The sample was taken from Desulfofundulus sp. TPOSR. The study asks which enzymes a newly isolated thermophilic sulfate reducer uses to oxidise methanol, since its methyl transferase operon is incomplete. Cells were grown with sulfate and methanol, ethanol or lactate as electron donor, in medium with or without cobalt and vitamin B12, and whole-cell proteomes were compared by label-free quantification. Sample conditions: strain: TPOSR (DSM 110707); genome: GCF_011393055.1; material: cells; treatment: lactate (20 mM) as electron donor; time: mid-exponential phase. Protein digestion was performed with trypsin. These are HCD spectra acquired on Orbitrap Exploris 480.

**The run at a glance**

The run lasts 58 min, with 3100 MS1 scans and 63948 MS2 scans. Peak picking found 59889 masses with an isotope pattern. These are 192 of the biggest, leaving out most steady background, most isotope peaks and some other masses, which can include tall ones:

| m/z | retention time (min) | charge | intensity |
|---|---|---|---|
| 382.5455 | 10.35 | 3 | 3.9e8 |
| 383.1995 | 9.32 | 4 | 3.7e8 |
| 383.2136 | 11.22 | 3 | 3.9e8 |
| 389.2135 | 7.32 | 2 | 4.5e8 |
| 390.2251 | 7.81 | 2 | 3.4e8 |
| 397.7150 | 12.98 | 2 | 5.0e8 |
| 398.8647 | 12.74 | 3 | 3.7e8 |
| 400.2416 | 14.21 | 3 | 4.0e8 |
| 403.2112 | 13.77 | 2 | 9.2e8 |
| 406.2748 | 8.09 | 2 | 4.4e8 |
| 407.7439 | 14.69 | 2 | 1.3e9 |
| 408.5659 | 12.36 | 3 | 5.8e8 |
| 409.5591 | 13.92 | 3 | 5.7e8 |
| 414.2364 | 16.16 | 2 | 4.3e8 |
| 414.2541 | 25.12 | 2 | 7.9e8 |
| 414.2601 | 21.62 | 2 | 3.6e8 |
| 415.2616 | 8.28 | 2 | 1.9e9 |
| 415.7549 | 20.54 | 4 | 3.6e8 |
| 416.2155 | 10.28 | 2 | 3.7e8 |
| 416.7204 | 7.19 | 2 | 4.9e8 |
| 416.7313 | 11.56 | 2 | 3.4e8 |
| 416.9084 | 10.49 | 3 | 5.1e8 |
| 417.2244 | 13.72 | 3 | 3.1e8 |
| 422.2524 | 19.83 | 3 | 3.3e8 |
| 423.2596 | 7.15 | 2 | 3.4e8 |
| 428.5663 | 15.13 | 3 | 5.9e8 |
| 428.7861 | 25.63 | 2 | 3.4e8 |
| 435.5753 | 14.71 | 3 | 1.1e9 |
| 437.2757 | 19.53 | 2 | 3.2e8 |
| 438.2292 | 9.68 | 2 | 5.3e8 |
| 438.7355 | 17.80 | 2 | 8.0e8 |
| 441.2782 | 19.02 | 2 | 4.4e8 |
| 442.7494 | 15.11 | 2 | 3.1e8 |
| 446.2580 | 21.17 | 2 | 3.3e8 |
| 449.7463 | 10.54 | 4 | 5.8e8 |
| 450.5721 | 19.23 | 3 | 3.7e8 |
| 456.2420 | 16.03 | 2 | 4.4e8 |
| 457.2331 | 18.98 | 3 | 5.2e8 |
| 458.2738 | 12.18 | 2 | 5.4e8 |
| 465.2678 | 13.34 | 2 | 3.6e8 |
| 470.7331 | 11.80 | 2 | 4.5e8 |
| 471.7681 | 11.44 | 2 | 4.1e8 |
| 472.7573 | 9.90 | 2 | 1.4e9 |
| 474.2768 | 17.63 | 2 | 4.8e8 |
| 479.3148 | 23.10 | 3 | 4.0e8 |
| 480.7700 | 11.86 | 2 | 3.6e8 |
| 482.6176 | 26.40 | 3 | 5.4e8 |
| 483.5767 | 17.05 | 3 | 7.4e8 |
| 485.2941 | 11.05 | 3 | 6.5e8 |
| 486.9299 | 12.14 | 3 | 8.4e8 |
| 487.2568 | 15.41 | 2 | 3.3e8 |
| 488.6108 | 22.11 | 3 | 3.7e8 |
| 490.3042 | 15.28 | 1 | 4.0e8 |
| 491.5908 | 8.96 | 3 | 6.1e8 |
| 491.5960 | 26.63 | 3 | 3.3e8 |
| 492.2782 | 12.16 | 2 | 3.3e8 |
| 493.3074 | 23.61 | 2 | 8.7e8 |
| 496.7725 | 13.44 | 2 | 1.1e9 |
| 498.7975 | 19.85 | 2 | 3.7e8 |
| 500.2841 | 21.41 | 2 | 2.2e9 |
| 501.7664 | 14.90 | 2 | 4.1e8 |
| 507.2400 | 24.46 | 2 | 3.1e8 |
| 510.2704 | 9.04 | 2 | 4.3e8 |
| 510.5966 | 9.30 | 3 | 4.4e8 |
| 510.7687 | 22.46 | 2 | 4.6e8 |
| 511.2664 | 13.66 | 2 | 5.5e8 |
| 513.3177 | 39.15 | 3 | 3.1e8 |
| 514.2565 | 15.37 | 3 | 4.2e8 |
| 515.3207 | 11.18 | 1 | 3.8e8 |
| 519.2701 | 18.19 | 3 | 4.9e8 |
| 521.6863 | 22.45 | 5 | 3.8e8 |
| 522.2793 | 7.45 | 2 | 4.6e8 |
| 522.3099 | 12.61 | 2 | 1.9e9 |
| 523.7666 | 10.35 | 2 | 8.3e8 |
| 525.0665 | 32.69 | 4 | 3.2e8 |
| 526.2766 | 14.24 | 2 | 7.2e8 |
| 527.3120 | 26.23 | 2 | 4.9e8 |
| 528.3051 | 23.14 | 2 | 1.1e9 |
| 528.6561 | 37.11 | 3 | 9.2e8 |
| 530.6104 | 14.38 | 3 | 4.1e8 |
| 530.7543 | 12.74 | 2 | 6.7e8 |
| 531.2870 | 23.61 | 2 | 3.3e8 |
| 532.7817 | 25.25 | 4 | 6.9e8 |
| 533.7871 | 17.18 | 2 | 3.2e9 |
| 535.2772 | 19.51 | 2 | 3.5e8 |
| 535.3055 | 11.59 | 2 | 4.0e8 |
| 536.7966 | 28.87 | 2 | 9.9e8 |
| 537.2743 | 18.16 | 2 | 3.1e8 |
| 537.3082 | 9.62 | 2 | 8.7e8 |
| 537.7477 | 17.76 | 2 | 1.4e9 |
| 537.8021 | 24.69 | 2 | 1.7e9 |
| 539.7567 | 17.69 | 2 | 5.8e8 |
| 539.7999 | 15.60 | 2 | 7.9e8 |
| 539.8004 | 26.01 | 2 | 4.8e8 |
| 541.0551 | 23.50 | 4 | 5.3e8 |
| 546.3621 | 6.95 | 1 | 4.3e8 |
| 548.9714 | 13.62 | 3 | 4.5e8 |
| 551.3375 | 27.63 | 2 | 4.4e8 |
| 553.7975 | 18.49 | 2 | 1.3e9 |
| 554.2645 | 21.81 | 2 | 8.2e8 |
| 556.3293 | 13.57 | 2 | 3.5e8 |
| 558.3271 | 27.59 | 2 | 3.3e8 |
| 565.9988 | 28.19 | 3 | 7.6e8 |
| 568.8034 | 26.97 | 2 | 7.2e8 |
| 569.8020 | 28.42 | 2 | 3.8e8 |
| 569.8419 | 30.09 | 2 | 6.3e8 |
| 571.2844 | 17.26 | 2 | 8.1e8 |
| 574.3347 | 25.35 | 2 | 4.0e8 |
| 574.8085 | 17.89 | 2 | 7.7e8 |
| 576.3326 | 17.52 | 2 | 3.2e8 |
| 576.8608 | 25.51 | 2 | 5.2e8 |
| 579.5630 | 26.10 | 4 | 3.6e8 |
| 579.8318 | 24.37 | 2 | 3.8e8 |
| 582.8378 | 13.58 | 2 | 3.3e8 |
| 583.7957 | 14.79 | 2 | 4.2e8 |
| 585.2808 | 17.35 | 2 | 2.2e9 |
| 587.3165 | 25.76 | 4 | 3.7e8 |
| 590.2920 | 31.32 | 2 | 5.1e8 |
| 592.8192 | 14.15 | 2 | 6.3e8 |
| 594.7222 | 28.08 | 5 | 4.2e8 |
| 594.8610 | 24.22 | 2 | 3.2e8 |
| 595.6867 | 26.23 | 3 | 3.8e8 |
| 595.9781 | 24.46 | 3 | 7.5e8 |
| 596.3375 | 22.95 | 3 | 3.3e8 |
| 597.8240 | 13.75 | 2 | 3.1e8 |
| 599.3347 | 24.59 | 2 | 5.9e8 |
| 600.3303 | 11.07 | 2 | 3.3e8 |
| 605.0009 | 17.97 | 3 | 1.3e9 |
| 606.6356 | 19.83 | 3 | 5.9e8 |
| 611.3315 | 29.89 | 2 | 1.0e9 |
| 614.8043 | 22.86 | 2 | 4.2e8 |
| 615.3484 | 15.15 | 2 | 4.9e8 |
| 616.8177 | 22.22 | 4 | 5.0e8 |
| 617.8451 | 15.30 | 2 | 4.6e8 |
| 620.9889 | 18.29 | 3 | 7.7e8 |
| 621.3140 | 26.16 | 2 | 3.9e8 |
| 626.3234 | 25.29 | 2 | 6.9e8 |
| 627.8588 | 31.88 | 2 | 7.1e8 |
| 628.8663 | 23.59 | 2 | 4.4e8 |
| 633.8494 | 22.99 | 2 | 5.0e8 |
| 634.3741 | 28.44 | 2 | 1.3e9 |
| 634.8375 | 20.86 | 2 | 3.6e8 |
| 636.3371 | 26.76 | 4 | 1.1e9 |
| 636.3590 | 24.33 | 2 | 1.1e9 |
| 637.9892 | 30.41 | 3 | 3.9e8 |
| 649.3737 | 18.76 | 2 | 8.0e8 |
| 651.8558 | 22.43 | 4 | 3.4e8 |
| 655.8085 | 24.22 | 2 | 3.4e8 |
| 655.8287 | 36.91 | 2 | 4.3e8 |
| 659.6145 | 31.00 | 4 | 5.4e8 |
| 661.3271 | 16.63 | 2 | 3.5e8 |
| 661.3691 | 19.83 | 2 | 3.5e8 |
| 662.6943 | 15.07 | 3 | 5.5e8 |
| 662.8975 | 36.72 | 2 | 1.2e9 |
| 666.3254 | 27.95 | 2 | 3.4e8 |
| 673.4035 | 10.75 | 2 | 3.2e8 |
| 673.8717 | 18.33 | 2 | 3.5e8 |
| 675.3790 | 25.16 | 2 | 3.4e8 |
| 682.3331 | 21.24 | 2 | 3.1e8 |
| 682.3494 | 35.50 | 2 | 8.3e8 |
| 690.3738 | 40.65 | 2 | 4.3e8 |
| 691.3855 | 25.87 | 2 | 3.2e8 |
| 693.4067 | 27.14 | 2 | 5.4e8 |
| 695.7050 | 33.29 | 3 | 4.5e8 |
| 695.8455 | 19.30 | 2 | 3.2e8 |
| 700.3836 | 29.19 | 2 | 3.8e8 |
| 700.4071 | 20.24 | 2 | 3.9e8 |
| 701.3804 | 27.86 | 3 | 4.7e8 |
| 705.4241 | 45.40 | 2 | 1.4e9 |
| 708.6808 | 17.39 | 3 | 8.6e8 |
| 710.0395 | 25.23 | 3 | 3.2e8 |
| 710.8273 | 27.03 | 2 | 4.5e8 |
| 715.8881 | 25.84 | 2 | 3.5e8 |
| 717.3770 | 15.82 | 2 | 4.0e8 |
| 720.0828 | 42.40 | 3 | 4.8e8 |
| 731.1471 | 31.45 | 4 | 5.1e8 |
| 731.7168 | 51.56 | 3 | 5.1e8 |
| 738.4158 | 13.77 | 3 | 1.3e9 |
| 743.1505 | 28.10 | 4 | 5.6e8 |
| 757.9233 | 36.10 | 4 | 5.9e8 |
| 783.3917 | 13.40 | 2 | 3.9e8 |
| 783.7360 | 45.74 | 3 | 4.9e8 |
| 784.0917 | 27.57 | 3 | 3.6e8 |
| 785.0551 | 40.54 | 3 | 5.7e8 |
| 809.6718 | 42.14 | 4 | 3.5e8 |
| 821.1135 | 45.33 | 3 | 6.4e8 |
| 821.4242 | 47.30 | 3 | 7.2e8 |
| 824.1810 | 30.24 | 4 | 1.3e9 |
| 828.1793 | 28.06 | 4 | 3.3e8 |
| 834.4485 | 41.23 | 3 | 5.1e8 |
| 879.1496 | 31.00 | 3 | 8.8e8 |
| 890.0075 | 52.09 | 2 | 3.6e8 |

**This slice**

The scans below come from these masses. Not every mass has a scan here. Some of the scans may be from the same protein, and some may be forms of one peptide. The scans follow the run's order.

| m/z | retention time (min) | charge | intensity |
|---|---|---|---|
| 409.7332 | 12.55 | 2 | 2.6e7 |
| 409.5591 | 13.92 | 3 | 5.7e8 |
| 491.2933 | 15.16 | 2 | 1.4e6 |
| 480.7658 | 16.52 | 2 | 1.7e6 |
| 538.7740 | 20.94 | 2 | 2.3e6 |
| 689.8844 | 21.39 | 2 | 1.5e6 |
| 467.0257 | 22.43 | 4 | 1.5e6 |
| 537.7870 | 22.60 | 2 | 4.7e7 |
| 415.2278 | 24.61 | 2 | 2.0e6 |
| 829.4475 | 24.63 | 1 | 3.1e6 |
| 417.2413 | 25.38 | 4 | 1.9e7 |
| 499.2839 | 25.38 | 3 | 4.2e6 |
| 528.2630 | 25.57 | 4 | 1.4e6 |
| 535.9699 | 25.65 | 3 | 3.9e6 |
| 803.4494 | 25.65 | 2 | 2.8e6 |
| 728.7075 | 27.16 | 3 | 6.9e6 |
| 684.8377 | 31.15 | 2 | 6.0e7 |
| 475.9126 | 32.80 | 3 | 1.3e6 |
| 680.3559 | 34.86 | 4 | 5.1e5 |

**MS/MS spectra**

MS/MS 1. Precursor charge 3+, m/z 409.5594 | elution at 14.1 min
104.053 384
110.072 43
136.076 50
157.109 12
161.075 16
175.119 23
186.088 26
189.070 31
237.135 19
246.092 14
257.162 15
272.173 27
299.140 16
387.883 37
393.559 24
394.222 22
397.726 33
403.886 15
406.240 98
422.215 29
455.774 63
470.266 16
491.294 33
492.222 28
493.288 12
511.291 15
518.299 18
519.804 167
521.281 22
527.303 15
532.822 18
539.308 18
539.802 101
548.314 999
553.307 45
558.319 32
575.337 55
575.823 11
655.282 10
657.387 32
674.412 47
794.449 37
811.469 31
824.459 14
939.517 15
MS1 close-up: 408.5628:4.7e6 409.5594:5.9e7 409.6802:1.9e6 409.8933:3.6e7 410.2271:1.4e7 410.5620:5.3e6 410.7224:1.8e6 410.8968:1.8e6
Sequence: MGGAVHVFRPR
ID confidence: 0.99
Source protein: Adenylylsulfate reductase subunit A (SAMN02745219_03058, A0A1M6L506, Desulfofundulus thermosubterraneus)
Peak labels: 104.05 (Imm-M), 110.07 (Imm-H), 157.11 (y(1)-18), 161.08 (a(2)), 175.12 (y(1)), 186.09 (GGA internal), 189.07 (b(2)), 237.14 (VH internal), 246.09 (b(3)), 272.17 (y(2)), 397.73 (y(6)-17^2), 403.89 (prec-17^3), 406.24 (y(6)^2), 455.77 (y(7)^2), 491.29 (y(8)^2), 511.29 (y(9)-17^2), 519.80 (y(9)^2), 539.80 (y(10)-17^2), 548.31 (y(10)^2), 558.32 (y(4)-17), 657.39 (y(5)-17), 674.41 (y(5)), 794.45 (y(6)-17), 811.47 (y(6))

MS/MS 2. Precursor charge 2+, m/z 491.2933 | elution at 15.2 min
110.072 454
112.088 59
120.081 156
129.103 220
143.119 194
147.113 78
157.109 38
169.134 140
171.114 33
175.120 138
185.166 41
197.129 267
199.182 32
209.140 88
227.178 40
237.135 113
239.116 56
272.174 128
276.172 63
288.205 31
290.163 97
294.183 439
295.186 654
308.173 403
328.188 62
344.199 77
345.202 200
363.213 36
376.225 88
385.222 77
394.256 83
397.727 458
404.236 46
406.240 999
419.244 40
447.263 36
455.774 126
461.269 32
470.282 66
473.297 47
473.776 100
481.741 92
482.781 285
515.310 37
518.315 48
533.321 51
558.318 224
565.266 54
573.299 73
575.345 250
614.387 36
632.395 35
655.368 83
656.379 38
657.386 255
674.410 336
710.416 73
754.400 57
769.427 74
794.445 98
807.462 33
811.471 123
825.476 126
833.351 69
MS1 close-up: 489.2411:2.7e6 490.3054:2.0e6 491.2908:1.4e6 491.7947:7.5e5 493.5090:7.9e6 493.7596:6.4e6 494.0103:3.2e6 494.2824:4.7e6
Relative to scan 1, the neutral mass is about 245.08 Da lighter. The peaks in common include that scan's y(1), y(2), y(5), y(6), y(6)^2 and y(7)^2.
Sequence: AVHVFRPR
ID confidence: 0.99
Source protein: Adenylylsulfate reductase subunit A (SAMN02745219_03058, A0A1M6L506, Desulfofundulus thermosubterraneus)
Peak labels: 110.07 (Imm-H), 112.09 (Imm-R-17), 120.08 (Imm-F), 143.12 (a(2)), 157.11 (y(1)-18), 171.11 (b(2)), 175.12 (y(1)), 209.14 (VH-28 internal), 237.14 (VH internal), 272.17 (y(2)), 290.16 (b(3)-18), 308.17 (b(3)), 397.73 (y(6)-17^2), 404.24 (b(7)^2), 406.24 (y(6)^2), 447.26 (y(7)-17^2), 455.77 (y(7)^2), 482.78 (prec-17^2), 558.32 (y(4)-17), 575.35 (y(4)), 657.39 (y(5)-17), 674.41 (y(5)), 710.42 (b(6)), 794.45 (y(6)-17), 807.46 (b(7)), 811.47 (y(6))

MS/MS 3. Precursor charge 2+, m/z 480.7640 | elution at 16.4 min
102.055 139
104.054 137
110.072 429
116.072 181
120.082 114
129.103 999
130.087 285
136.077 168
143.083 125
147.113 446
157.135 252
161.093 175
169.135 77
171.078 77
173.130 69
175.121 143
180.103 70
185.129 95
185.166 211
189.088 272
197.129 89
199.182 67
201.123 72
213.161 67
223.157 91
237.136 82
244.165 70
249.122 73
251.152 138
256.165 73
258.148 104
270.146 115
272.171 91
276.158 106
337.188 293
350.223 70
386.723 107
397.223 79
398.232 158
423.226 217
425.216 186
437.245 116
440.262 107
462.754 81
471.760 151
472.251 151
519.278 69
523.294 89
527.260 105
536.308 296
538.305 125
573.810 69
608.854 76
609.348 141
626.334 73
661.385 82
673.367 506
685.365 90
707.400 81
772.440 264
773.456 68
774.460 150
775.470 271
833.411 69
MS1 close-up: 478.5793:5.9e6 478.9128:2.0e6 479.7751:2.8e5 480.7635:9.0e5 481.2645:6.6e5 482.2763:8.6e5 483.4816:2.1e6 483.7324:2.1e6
Sequence: STVHLFEK
ID confidence: 0.99
Source protein: Adenylylsulfate reductase subunit A (SAMN02745219_03058, A0A1M6L506, Desulfofundulus thermosubterraneus)
Peak labels: 102.06 (Imm-E), 110.07 (Imm-H), 120.08 (Imm-F), 129.10 (y(1)-18), 130.09 (y(1)-17), 147.11 (y(1)), 161.09 (a(2)), 171.08 (b(2)-18), 173.13 (TV-28 internal), 189.09 (b(2)), 201.12 (TV internal), 223.16 (HL-28 internal), 237.14 (VH internal), 251.15 (HL internal), 258.15 (y(2)-18), 270.15 (b(3)-18), 276.16 (y(2)), 337.19 (y(5)^2), 350.22 (VHL internal), 386.72 (y(6)^2), 397.22 (a(4)), 423.23 (y(3)), 425.22 (b(4)), 437.25 (y(7)^2), 471.76 (prec-18^2), 472.25 (prec-17^2), 519.28 (y(4)-17), 527.26 (HLFE internal), 536.31 (y(4)), 538.31 (b(5)), 673.37 (y(5)), 685.37 (b(6)), 772.44 (y(6))

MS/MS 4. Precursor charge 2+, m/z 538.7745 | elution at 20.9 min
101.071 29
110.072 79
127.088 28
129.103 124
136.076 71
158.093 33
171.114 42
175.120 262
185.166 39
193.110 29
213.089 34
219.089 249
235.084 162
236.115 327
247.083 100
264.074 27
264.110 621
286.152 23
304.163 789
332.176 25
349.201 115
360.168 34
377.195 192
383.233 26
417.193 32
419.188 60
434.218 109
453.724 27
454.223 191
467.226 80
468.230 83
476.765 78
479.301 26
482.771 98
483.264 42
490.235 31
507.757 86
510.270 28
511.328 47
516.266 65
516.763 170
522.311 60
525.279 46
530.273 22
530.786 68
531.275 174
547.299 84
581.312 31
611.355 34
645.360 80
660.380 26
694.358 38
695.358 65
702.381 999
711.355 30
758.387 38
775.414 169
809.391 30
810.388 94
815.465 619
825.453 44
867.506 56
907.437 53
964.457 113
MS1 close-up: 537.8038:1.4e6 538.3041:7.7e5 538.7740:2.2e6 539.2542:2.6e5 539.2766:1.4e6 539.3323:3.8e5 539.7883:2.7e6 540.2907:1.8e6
Sequence: LGPDNIYER
ID confidence: 0.99
Source protein: Adenylylsulfate reductase subunit A (SAMN02745219_03058, A0A1M6L506, Desulfofundulus thermosubterraneus)
Peak labels: 136.08 (Imm-Y), 158.09 (y(1)-17), 171.11 (b(2)), 175.12 (y(1)), 286.15 (y(2)-18), 304.16 (y(2)), 453.72 (y(7)^2), 467.23 (y(3)), 530.27 (prec-17^2), 694.36 (y(5)), 809.39 (y(6))

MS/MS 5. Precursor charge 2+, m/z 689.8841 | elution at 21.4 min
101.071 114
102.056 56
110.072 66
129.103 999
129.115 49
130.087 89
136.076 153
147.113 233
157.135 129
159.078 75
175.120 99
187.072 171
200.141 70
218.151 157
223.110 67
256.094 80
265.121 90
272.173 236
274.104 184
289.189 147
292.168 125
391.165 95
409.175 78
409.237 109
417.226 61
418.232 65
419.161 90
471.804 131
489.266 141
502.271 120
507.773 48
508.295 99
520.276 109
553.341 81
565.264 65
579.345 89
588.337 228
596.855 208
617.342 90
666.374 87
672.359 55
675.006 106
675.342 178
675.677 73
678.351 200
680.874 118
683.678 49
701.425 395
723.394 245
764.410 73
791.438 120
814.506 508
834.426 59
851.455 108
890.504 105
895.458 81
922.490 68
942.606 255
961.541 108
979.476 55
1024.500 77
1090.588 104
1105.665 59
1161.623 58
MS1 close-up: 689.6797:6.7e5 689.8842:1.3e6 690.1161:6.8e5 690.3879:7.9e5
Sequence: GESYKIIVAEAAK
ID confidence: 0.99
Source protein: Adenylylsulfate reductase subunit A (SAMN02745219_03058, A0A1M6L506, Desulfofundulus thermosubterraneus)
Peak labels: 102.06 (Imm-E), 129.10 (y(1)-18), 130.09 (y(1)-17), 136.08 (Imm-Y), 147.11 (y(1)), 159.08 (a(2)), 187.07 (b(2)), 200.14 (y(2)-18), 218.15 (y(2)), 256.09 (b(3)-18), 274.10 (b(3)), 289.19 (y(3)), 292.17 (YK internal), 418.23 (y(4)), 419.16 (b(4)-18), 471.80 (y(9)^2), 489.27 (y(5)), 553.34 (y(10)^2), 565.26 (b(5)), 588.34 (y(6)), 596.86 (y(11)^2), 678.35 (b(6)), 680.87 (prec-18^2), 701.43 (y(7)), 791.44 (b(7)), 814.51 (y(8)), 890.50 (b(8)), 942.61 (y(9)), 961.54 (b(9)), 1090.59 (b(10)), 1105.67 (y(10)), 1161.62 (b(11))

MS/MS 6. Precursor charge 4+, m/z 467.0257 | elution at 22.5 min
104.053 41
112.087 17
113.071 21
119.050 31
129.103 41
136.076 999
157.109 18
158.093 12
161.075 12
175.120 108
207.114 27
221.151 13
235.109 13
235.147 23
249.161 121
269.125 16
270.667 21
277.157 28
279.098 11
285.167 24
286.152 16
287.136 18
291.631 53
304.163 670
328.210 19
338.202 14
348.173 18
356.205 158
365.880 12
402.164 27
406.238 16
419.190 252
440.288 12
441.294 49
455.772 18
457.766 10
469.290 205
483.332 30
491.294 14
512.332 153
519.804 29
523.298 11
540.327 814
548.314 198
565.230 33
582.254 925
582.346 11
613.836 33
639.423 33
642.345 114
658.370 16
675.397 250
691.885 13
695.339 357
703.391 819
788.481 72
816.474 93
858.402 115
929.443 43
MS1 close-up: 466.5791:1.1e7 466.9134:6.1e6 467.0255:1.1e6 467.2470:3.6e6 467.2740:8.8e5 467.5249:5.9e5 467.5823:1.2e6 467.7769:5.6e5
Against scan 1, this peptide measures about 638.42 Da heavier. Shared peaks include scan 1's y(1), y(6)^2, y(7)^2, y(8)^2, y(9)^2 and y(10)^2.
Sequence: AKAVLVGMGGAVHVFRPR
ID confidence: 0.90
Source protein: Adenylylsulfate reductase subunit A (SAMN02745219_03058, A0A1M6L506, Desulfofundulus thermosubterraneus)
Peak labels: 104.05 (Imm-M), 112.09 (Imm-R-17), 157.11 (y(1)-18), 158.09 (y(1)-17), 175.12 (y(1)), 365.88 (y(10)^3), 406.24 (y(6)^2), 455.77 (y(7)^2), 483.33 (b(5)), 491.29 (y(8)^2), 519.80 (y(9)^2), 548.31 (y(10)^2), 613.84 (y(11)^2), 639.42 (b(7)), 642.35 (y(12)^2), 691.89 (y(13)^2)
Another precursor seems to contribute: RQALAYIYDER [z=3] - 285.17 (b(2)), 304.16 (y(2)), 356.21 (b(3)), 419.19 (y(3)), 469.29 (b(4)), 540.33 (b(5)), 582.25 (y(4)), 695.34 (y(5)), 703.39 (b(6)), 816.47 (b(7)), 858.40 (y(6)), 929.44 (y(7))

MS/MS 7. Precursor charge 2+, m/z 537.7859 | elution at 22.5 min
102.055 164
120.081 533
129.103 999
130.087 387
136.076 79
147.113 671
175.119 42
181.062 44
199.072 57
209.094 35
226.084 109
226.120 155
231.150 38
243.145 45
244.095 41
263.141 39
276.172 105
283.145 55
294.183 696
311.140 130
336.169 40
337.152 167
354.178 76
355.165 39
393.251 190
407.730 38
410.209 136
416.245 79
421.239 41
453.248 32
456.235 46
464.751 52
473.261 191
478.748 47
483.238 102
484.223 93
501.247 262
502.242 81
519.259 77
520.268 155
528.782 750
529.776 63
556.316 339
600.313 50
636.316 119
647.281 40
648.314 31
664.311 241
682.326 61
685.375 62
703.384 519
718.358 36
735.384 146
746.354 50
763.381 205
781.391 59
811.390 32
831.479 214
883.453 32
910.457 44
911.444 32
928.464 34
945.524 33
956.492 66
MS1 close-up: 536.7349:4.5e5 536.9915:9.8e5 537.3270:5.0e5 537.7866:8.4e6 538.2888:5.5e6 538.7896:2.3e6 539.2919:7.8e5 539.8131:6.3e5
Sequence: ENKFYVFK
ID confidence: 0.99
Source protein: Adenylylsulfate reductase subunit A (SAMN02745219_03058, A0A1M6L506, Desulfofundulus thermosubterraneus)
Peak labels: 102.06 (a(1)), 120.08 (Imm-F), 129.10 (y(1)-18), 130.09 (y(1)-17), 136.08 (Imm-Y), 147.11 (y(1)), 226.08 (b(2)-18), 243.15 (NK internal), 244.10 (b(2)), 263.14 (YV internal), 276.17 (y(2)-18), 283.15 (FY-28 internal), 294.18 (y(2)), 311.14 (FY internal), 354.18 (b(3)-18), 355.17 (b(3)-17), 393.25 (y(3)), 407.73 (y(6)-17^2), 410.21 (FYV internal), 416.25 (y(6)^2), 464.75 (y(7)-17^2), 473.26 (y(7)^2), 501.25 (b(4)-18), 519.26 (b(4)), 528.78 (prec-18^2), 556.32 (y(4)), 664.31 (b(5)-18), 682.33 (b(5)), 703.38 (y(5)), 763.38 (b(6)-18), 781.39 (b(6)), 831.48 (y(6)), 910.46 (b(7)-18), 928.46 (b(7)), 945.52 (y(7))

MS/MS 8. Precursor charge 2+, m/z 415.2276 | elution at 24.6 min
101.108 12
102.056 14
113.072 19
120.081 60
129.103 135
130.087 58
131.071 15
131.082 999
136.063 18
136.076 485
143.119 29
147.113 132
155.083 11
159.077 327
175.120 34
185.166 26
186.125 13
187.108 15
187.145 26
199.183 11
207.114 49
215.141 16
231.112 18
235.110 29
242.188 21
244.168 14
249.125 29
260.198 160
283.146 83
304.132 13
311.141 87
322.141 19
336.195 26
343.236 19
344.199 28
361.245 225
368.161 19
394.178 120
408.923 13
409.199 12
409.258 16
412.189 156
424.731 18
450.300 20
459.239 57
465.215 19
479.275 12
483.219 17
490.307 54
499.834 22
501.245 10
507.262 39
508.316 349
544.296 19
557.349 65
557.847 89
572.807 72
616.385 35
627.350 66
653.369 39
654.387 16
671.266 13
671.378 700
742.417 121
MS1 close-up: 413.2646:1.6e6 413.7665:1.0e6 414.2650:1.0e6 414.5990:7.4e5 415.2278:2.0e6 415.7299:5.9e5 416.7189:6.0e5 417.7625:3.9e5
Sequence: SAYFTLK
ID confidence: 0.99
Source protein: Adenylylsulfate reductase subunit A (SAMN02745219_03058, A0A1M6L506, Desulfofundulus thermosubterraneus)
Peak labels: 101.11 (Imm-K), 120.08 (Imm-F), 129.10 (y(1)-18), 130.09 (y(1)-17), 131.08 (a(2)), 136.08 (Imm-Y), 147.11 (y(1)), 159.08 (b(2)), 187.15 (TL-28 internal), 207.11 (AY-28 internal), 215.14 (TL internal), 231.11 (FT-18 internal), 235.11 (AY internal), 242.19 (y(2)-18), 249.13 (FT internal), 260.20 (y(2)), 283.15 (YF-28 internal), 304.13 (b(3)-18), 311.14 (YF internal), 322.14 (b(3)), 336.20 (y(5)^2), 343.24 (y(3)-18), 361.25 (y(3)), 394.18 (YFT-18 internal), 412.19 (YFT internal), 490.31 (y(4)-18), 508.32 (y(4)), 653.37 (y(5)-18), 671.38 (y(5)), 742.42 (y(6))

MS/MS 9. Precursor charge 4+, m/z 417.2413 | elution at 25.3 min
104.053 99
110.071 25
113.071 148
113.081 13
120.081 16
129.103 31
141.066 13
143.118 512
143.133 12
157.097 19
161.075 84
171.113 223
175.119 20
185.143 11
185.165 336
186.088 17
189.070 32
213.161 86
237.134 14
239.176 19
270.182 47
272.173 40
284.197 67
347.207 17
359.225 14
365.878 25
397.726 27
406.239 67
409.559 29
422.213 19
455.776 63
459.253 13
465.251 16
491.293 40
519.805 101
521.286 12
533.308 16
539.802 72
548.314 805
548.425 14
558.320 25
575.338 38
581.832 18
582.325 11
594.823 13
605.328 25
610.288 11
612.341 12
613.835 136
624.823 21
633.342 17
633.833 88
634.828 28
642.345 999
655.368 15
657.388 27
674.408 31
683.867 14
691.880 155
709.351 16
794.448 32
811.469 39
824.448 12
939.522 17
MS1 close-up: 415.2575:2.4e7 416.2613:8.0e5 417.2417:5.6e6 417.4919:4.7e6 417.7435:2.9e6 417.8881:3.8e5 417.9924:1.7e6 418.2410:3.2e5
Against scan 6, this peptide measures about 199.14 Da lighter. The peaks in common include that scan's y(7)^2, y(8)^2, y(9)^2, y(10)^2, y(10)^3, y(11)^2, y(12)^2 and y(13)^2. Moved by the same mass: scan 6's b(5) to 284.20 (b(3) here).
Sequence: AVLVGMGGAVHVFRPR
ID confidence: 0.99
Source protein: Adenylylsulfate reductase subunit A (SAMN02745219_03058, A0A1M6L506, Desulfofundulus thermosubterraneus)
Peak labels: 104.05 (Imm-M), 110.07 (Imm-H), 120.08 (Imm-F), 129.10 (VG-28 internal), 143.12 (a(2)), 157.10 (VG internal), 161.08 (GM-28 internal), 171.11 (b(2)), 175.12 (y(1)), 185.17 (VL-28 internal), 186.09 (GGA internal), 189.07 (GM internal), 213.16 (VL internal), 237.13 (VH internal), 270.18 (LVG internal), 272.17 (y(2)), 284.20 (b(3)), 365.88 (y(10)^3), 397.73 (y(6)-17^2), 406.24 (y(6)^2), 409.56 (y(11)^3), 455.78 (y(7)^2), 491.29 (y(8)^2), 519.81 (y(9)^2), 539.80 (y(10)-17^2), 548.31 (y(10)^2), 558.32 (y(4)-17), 575.34 (y(4)), 605.33 (y(11)-17^2), 613.84 (y(11)^2), 633.83 (y(12)-17^2), 642.35 (y(12)^2), 657.39 (y(5)-17), 674.41 (y(5)), 691.88 (y(13)^2), 794.45 (y(6)-17), 811.47 (y(6))

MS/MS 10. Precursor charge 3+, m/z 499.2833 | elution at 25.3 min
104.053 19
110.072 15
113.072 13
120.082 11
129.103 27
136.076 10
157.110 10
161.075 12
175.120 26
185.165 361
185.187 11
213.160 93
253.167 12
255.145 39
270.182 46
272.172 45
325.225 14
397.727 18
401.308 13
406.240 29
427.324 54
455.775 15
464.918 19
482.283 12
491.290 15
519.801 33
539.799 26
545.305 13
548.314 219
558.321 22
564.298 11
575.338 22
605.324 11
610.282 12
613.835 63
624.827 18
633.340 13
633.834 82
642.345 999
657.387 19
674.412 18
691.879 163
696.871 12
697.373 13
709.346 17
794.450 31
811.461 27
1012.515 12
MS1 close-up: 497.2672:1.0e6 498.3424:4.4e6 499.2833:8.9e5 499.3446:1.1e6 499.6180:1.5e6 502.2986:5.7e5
Compared with scan 9, this peptide measures about 170.11 Da lighter. The two peak together, so the shorter may have broken off the longer in the ion source. Shared peaks include scan 9's y(6)^2, y(7)^2, y(8)^2, y(9)^2, y(10)^2, y(11)^2, y(12)^2 and y(13)^2.
Sequence: LVGMGGAVHVFRPR
ID confidence: 0.99
Source protein: Adenylylsulfate reductase subunit A (SAMN02745219_03058, A0A1M6L506, Desulfofundulus thermosubterraneus)
Peak labels: 104.05 (Imm-M), 110.07 (Imm-H), 120.08 (Imm-F), 157.11 (y(1)-18), 175.12 (y(1)), 185.17 (a(2)), 213.16 (b(2)), 255.15 (y(2)-17), 270.18 (b(3)), 272.17 (y(2)), 397.73 (y(6)-17^2), 406.24 (y(6)^2), 455.78 (y(7)^2), 491.29 (y(8)^2), 519.80 (y(9)^2), 539.80 (y(10)-17^2), 548.31 (y(10)^2), 558.32 (y(4)-17), 575.34 (y(4)), 605.32 (y(11)-17^2), 613.84 (y(11)^2), 633.83 (y(12)-17^2), 642.35 (y(12)^2), 657.39 (y(5)-17), 674.41 (y(5)), 691.88 (y(13)^2), 794.45 (y(6)-17)

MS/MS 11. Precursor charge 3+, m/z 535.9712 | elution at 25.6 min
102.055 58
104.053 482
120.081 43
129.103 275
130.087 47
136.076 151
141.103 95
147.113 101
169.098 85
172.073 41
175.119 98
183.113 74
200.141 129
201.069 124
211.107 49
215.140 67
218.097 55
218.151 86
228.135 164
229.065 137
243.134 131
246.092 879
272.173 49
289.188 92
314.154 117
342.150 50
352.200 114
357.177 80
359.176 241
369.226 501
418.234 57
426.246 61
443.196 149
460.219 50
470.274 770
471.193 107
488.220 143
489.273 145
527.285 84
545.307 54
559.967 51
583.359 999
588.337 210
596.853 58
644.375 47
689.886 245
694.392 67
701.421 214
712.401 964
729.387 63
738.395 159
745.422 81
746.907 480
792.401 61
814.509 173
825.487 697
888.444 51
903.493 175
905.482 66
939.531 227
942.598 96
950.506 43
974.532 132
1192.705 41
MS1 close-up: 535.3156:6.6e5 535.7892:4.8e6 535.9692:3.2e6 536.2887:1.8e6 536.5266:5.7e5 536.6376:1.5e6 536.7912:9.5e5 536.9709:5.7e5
Compared with scan 5, this peptide measures about 227.14 Da heavier. Shared peaks include that scan's y(3), y(4), y(5), y(6), y(7), y(8), y(9) and y(11)^2. Shifted by that mass: scan 5's b(5) to 792.40 (b(7) here), b(6) to 905.48 (b(8) here).
Sequence: INGESYKIIVAEAAK
ID confidence: 0.99
Source protein: Adenylylsulfate reductase subunit A (SAMN02745219_03058, A0A1M6L506, Desulfofundulus thermosubterraneus)
Peak labels: 102.06 (Imm-E), 129.10 (y(1)-18), 130.09 (y(1)-17), 136.08 (Imm-Y), 147.11 (y(1)), 200.14 (a(2)), 211.11 (b(2)-17), 218.15 (y(2)), 228.14 (b(2)), 289.19 (y(3)), 418.23 (y(4)), 489.27 (y(5)), 588.34 (y(6)), 596.85 (y(11)^2), 689.89 (y(13)^2), 701.42 (y(7)), 738.40 (y(14)-17^2), 746.91 (y(14)^2), 792.40 (b(7)), 814.51 (y(8)), 888.44 (b(8)-17), 905.48 (b(8)), 942.60 (y(9)), 1192.71 (y(11))

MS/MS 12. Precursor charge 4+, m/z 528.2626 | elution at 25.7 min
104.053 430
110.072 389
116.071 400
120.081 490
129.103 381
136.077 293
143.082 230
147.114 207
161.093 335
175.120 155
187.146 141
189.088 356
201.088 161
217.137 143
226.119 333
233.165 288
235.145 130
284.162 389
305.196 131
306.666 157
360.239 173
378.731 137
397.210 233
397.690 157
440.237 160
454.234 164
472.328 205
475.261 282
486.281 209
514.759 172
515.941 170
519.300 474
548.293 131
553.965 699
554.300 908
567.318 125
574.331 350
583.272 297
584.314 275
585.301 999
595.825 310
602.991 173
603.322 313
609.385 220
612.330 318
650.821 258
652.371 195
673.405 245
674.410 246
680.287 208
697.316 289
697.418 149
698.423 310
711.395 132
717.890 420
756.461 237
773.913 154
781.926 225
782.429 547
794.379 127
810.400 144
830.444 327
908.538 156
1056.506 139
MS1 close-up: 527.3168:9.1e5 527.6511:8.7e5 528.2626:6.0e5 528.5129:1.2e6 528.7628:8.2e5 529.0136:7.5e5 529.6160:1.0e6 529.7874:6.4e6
Sequence: YVHEGRWQIMINGESYK
ID confidence: 0.90
Source protein: Adenylylsulfate reductase subunit A (SAMN02745219_03058, A0A1M6L506, Desulfofundulus thermosubterraneus)
Peak labels: 104.05 (Imm-M), 110.07 (Imm-H), 129.10 (y(1)-18), 136.08 (Imm-Y), 147.11 (y(1)), 235.15 (a(2)), 397.21 (y(3)), 486.28 (QIMI internal), 583.27 (y(5)), 585.30 (b(9)^2), 650.82 (b(10)^2), 680.29 (y(6)-17), 697.32 (y(6)), 810.40 (y(7)), 1056.51 (b(8))
Another precursor seems to contribute: STIFPQMIGHTLAVHDGRK [z=4] - 189.09 (b(2)), 360.24 (y(3)), 475.26 (y(4)), 711.40 (y(6)), 782.43 (y(7))

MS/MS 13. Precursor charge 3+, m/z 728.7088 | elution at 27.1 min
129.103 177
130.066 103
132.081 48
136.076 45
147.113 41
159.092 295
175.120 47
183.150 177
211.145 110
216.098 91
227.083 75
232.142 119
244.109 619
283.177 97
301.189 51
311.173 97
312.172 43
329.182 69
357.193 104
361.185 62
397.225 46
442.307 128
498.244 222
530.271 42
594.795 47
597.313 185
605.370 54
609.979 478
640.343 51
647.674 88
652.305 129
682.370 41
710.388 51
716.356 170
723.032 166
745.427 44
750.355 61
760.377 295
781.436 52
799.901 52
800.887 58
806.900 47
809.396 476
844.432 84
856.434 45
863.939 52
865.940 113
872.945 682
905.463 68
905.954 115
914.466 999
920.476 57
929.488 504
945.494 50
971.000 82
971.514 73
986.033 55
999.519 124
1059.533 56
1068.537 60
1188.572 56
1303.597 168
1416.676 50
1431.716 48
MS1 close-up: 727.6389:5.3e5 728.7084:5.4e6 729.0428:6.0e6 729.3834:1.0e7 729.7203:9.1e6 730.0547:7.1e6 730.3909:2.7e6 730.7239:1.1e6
Sequence: WGLPIWKDENGKYVHEGR
ID confidence: 0.99
Source protein: Adenylylsulfate reductase subunit A (SAMN02745219_03058, A0A1M6L506, Desulfofundulus thermosubterraneus)
Peak labels: 136.08 (Imm-Y), 159.09 (Imm-W), 175.12 (y(1)), 183.15 (LP-28 internal), 211.15 (LP internal), 232.14 (y(2)), 244.11 (b(2)), 357.19 (b(3)), 361.19 (y(3)), 397.23 (PIW internal), 498.24 (y(4)), 530.27 (y(9)^2), 594.80 (y(10)^2), 597.31 (y(5)), 609.98 (y(15)^3), 647.67 (y(16)^3), 652.31 (y(11)^2), 716.36 (y(12)^2), 723.03 (prec-17^3), 760.38 (y(6)), 800.89 (y(13)-17^2), 809.40 (y(13)^2), 865.94 (y(14)^2), 905.46 (y(15)-18^2), 905.95 (y(15)-17^2), 914.47 (y(15)^2), 945.49 (y(8)), 971.00 (y(16)^2), 999.52 (y(17)^2), 1059.53 (y(9)), 1188.57 (y(10)), 1431.72 (y(12))
Another precursor seems to contribute: GGTILGTTNRDNPFHYPVVK [z=3] - 147.11 (y(1)), 216.10 (b(3)), 329.18 (b(4)), 442.31 (y(4)), 605.37 (y(5))

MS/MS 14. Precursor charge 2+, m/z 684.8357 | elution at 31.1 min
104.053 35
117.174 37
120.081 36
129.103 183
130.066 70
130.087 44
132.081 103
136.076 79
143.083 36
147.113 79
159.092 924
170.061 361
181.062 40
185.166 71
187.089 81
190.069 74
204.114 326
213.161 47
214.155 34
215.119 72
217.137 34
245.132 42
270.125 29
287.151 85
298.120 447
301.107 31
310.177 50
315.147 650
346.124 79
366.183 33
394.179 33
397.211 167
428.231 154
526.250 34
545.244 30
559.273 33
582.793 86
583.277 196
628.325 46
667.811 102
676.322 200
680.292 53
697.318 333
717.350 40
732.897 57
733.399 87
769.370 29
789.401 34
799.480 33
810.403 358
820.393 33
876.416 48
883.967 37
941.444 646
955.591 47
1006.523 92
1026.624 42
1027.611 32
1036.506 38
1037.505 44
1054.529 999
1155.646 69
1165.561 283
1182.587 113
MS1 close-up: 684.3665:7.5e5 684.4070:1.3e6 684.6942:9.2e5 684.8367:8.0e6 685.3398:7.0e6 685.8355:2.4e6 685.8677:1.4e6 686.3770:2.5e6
Against scan 12, the neutral mass is about 741.36 Da lighter. Shared peaks include that scan's y(1), y(3), y(5), y(6) and y(7). Shifted by that mass: that scan's b(8) to 315.15 (b(2) here).
Sequence: WQIMINGESYK
ID confidence: 0.99
Source protein: Adenylylsulfate reductase subunit A (SAMN02745219_03058, A0A1M6L506, Desulfofundulus thermosubterraneus)
Peak labels: 104.05 (Imm-M), 129.10 (y(1)-18), 130.09 (y(1)-17), 136.08 (Imm-Y), 147.11 (y(1)), 159.09 (Imm-W), 217.14 (IM-28 internal), 245.13 (IM internal), 287.15 (a(2)), 298.12 (b(2)-17), 310.18 (y(2)), 315.15 (b(2)), 397.21 (y(3)), 428.23 (b(3)), 526.25 (y(4)), 559.27 (b(4)), 582.79 (y(10)-18^2), 583.28 (y(5)), 676.32 (prec-17^2), 680.29 (y(6)-17), 697.32 (y(6)), 769.37 (b(6)-17), 810.40 (y(7)), 941.44 (y(8)), 1037.51 (y(9)-17), 1054.53 (y(9)), 1165.56 (y(10)-17), 1182.59 (y(10))

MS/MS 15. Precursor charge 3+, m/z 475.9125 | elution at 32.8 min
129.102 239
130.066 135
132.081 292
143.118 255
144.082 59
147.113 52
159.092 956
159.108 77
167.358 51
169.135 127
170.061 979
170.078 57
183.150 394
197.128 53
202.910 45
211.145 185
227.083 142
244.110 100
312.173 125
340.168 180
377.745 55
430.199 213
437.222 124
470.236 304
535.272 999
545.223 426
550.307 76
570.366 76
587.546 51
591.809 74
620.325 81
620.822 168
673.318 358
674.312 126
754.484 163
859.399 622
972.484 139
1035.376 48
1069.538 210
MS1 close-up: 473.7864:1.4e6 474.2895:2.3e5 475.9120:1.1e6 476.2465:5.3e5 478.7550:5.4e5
Sequence: no peptide assigned

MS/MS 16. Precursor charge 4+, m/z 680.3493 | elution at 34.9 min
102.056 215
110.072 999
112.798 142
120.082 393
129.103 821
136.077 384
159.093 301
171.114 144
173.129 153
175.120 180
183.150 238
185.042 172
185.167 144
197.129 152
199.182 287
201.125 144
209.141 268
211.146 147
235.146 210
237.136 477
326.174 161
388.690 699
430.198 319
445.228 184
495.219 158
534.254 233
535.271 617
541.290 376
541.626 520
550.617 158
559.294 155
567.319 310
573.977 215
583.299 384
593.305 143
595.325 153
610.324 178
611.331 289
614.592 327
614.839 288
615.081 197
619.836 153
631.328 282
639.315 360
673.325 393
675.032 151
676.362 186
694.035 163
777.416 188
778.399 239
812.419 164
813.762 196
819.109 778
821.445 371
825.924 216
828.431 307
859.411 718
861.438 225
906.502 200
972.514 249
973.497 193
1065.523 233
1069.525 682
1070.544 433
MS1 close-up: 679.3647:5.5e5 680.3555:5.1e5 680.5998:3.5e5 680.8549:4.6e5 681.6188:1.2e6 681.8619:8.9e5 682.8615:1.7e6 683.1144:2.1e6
Sequence: HVDSTVHLFEKWGLPIWKDEN[-17.0265]GK
ID confidence: 0.35
Source protein: Adenylylsulfate reductase subunit A (SAMN02745219_03058, A0A1M6L506, Desulfofundulus thermosubterraneus), if the peptide is right
Peak labels: 102.06 (Imm-E), 110.07 (Imm-H), 120.08 (Imm-F), 129.10 (y(1)-18), 159.09 (Imm-W), 209.14 (a(2)), 237.14 (b(2)), 388.69 (b(7)^2), 430.20 (y(4)), 445.23 (b(8)^2), 535.27 (y(9)^2), 550.62 (b(14)^3), 583.30 (y(10)-17^2), 611.33 (y(11)-18^2), 639.32 (b(6)), 673.33 (y(6)), 694.04 (y(17)^3), 777.42 (y(13)^2), 859.41 (y(7)), 1069.53 (y(9))

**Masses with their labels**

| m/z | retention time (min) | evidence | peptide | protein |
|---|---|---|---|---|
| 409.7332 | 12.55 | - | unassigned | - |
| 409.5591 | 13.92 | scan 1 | MGGAVHVFRPR | Adenylylsulfate reductase subunit A (A0A1M6L506) |
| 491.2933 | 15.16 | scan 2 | AVHVFRPR | Adenylylsulfate reductase subunit A (A0A1M6L506) |
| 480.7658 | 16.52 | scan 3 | STVHLFEK | Adenylylsulfate reductase subunit A (A0A1M6L506) |
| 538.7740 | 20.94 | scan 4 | LGPDNIYER | Adenylylsulfate reductase subunit A (A0A1M6L506) |
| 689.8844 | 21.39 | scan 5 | GESYKIIVAEAAK | Adenylylsulfate reductase subunit A (A0A1M6L506) |
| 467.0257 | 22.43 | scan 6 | AKAVLVGMGGAVHVFRPR | Adenylylsulfate reductase subunit A (A0A1M6L506) |
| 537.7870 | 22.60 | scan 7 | ENKFYVFK | Adenylylsulfate reductase subunit A (A0A1M6L506) |
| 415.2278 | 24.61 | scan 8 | SAYFTLK | Adenylylsulfate reductase subunit A (A0A1M6L506) |
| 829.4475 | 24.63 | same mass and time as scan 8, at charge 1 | SAYFTLK | Adenylylsulfate reductase subunit A (A0A1M6L506) |
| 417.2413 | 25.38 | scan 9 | AVLVGMGGAVHVFRPR | Adenylylsulfate reductase subunit A (A0A1M6L506) |
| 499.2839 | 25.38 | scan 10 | LVGMGGAVHVFRPR | Adenylylsulfate reductase subunit A (A0A1M6L506) |
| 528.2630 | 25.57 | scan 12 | YVHEGRWQIMINGESYK | Adenylylsulfate reductase subunit A (A0A1M6L506) |
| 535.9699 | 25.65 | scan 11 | INGESYKIIVAEAAK | Adenylylsulfate reductase subunit A (A0A1M6L506) |
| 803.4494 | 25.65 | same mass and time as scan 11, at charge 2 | INGESYKIIVAEAAK | Adenylylsulfate reductase subunit A (A0A1M6L506) |
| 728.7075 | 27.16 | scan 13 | WGLPIWKDENGKYVHEGR | Adenylylsulfate reductase subunit A (A0A1M6L506) |
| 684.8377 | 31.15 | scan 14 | WQIMINGESYK | Adenylylsulfate reductase subunit A (A0A1M6L506) |
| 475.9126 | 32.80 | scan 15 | unassigned | - |
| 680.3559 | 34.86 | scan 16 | HVDSTVHLFEKWGLPIWKDEN[-17.0265]GK (only a guess) | Adenylylsulfate reductase subunit A (A0A1M6L506), if the peptide is right |

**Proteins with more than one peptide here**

- Scans 1, 2, 3, 4, 5, 6, 7, 8, 9, 10, 11, 12, 13 and 14: 14 peptides of Adenylylsulfate reductase subunit A (SAMN02745219_03058, A0A1M6L506, Desulfofundulus thermosubterraneus). These scans cover residues 103-147, 153-161, 184-209 and 228-234 of its 627 residues. Scan 16 may belong here too.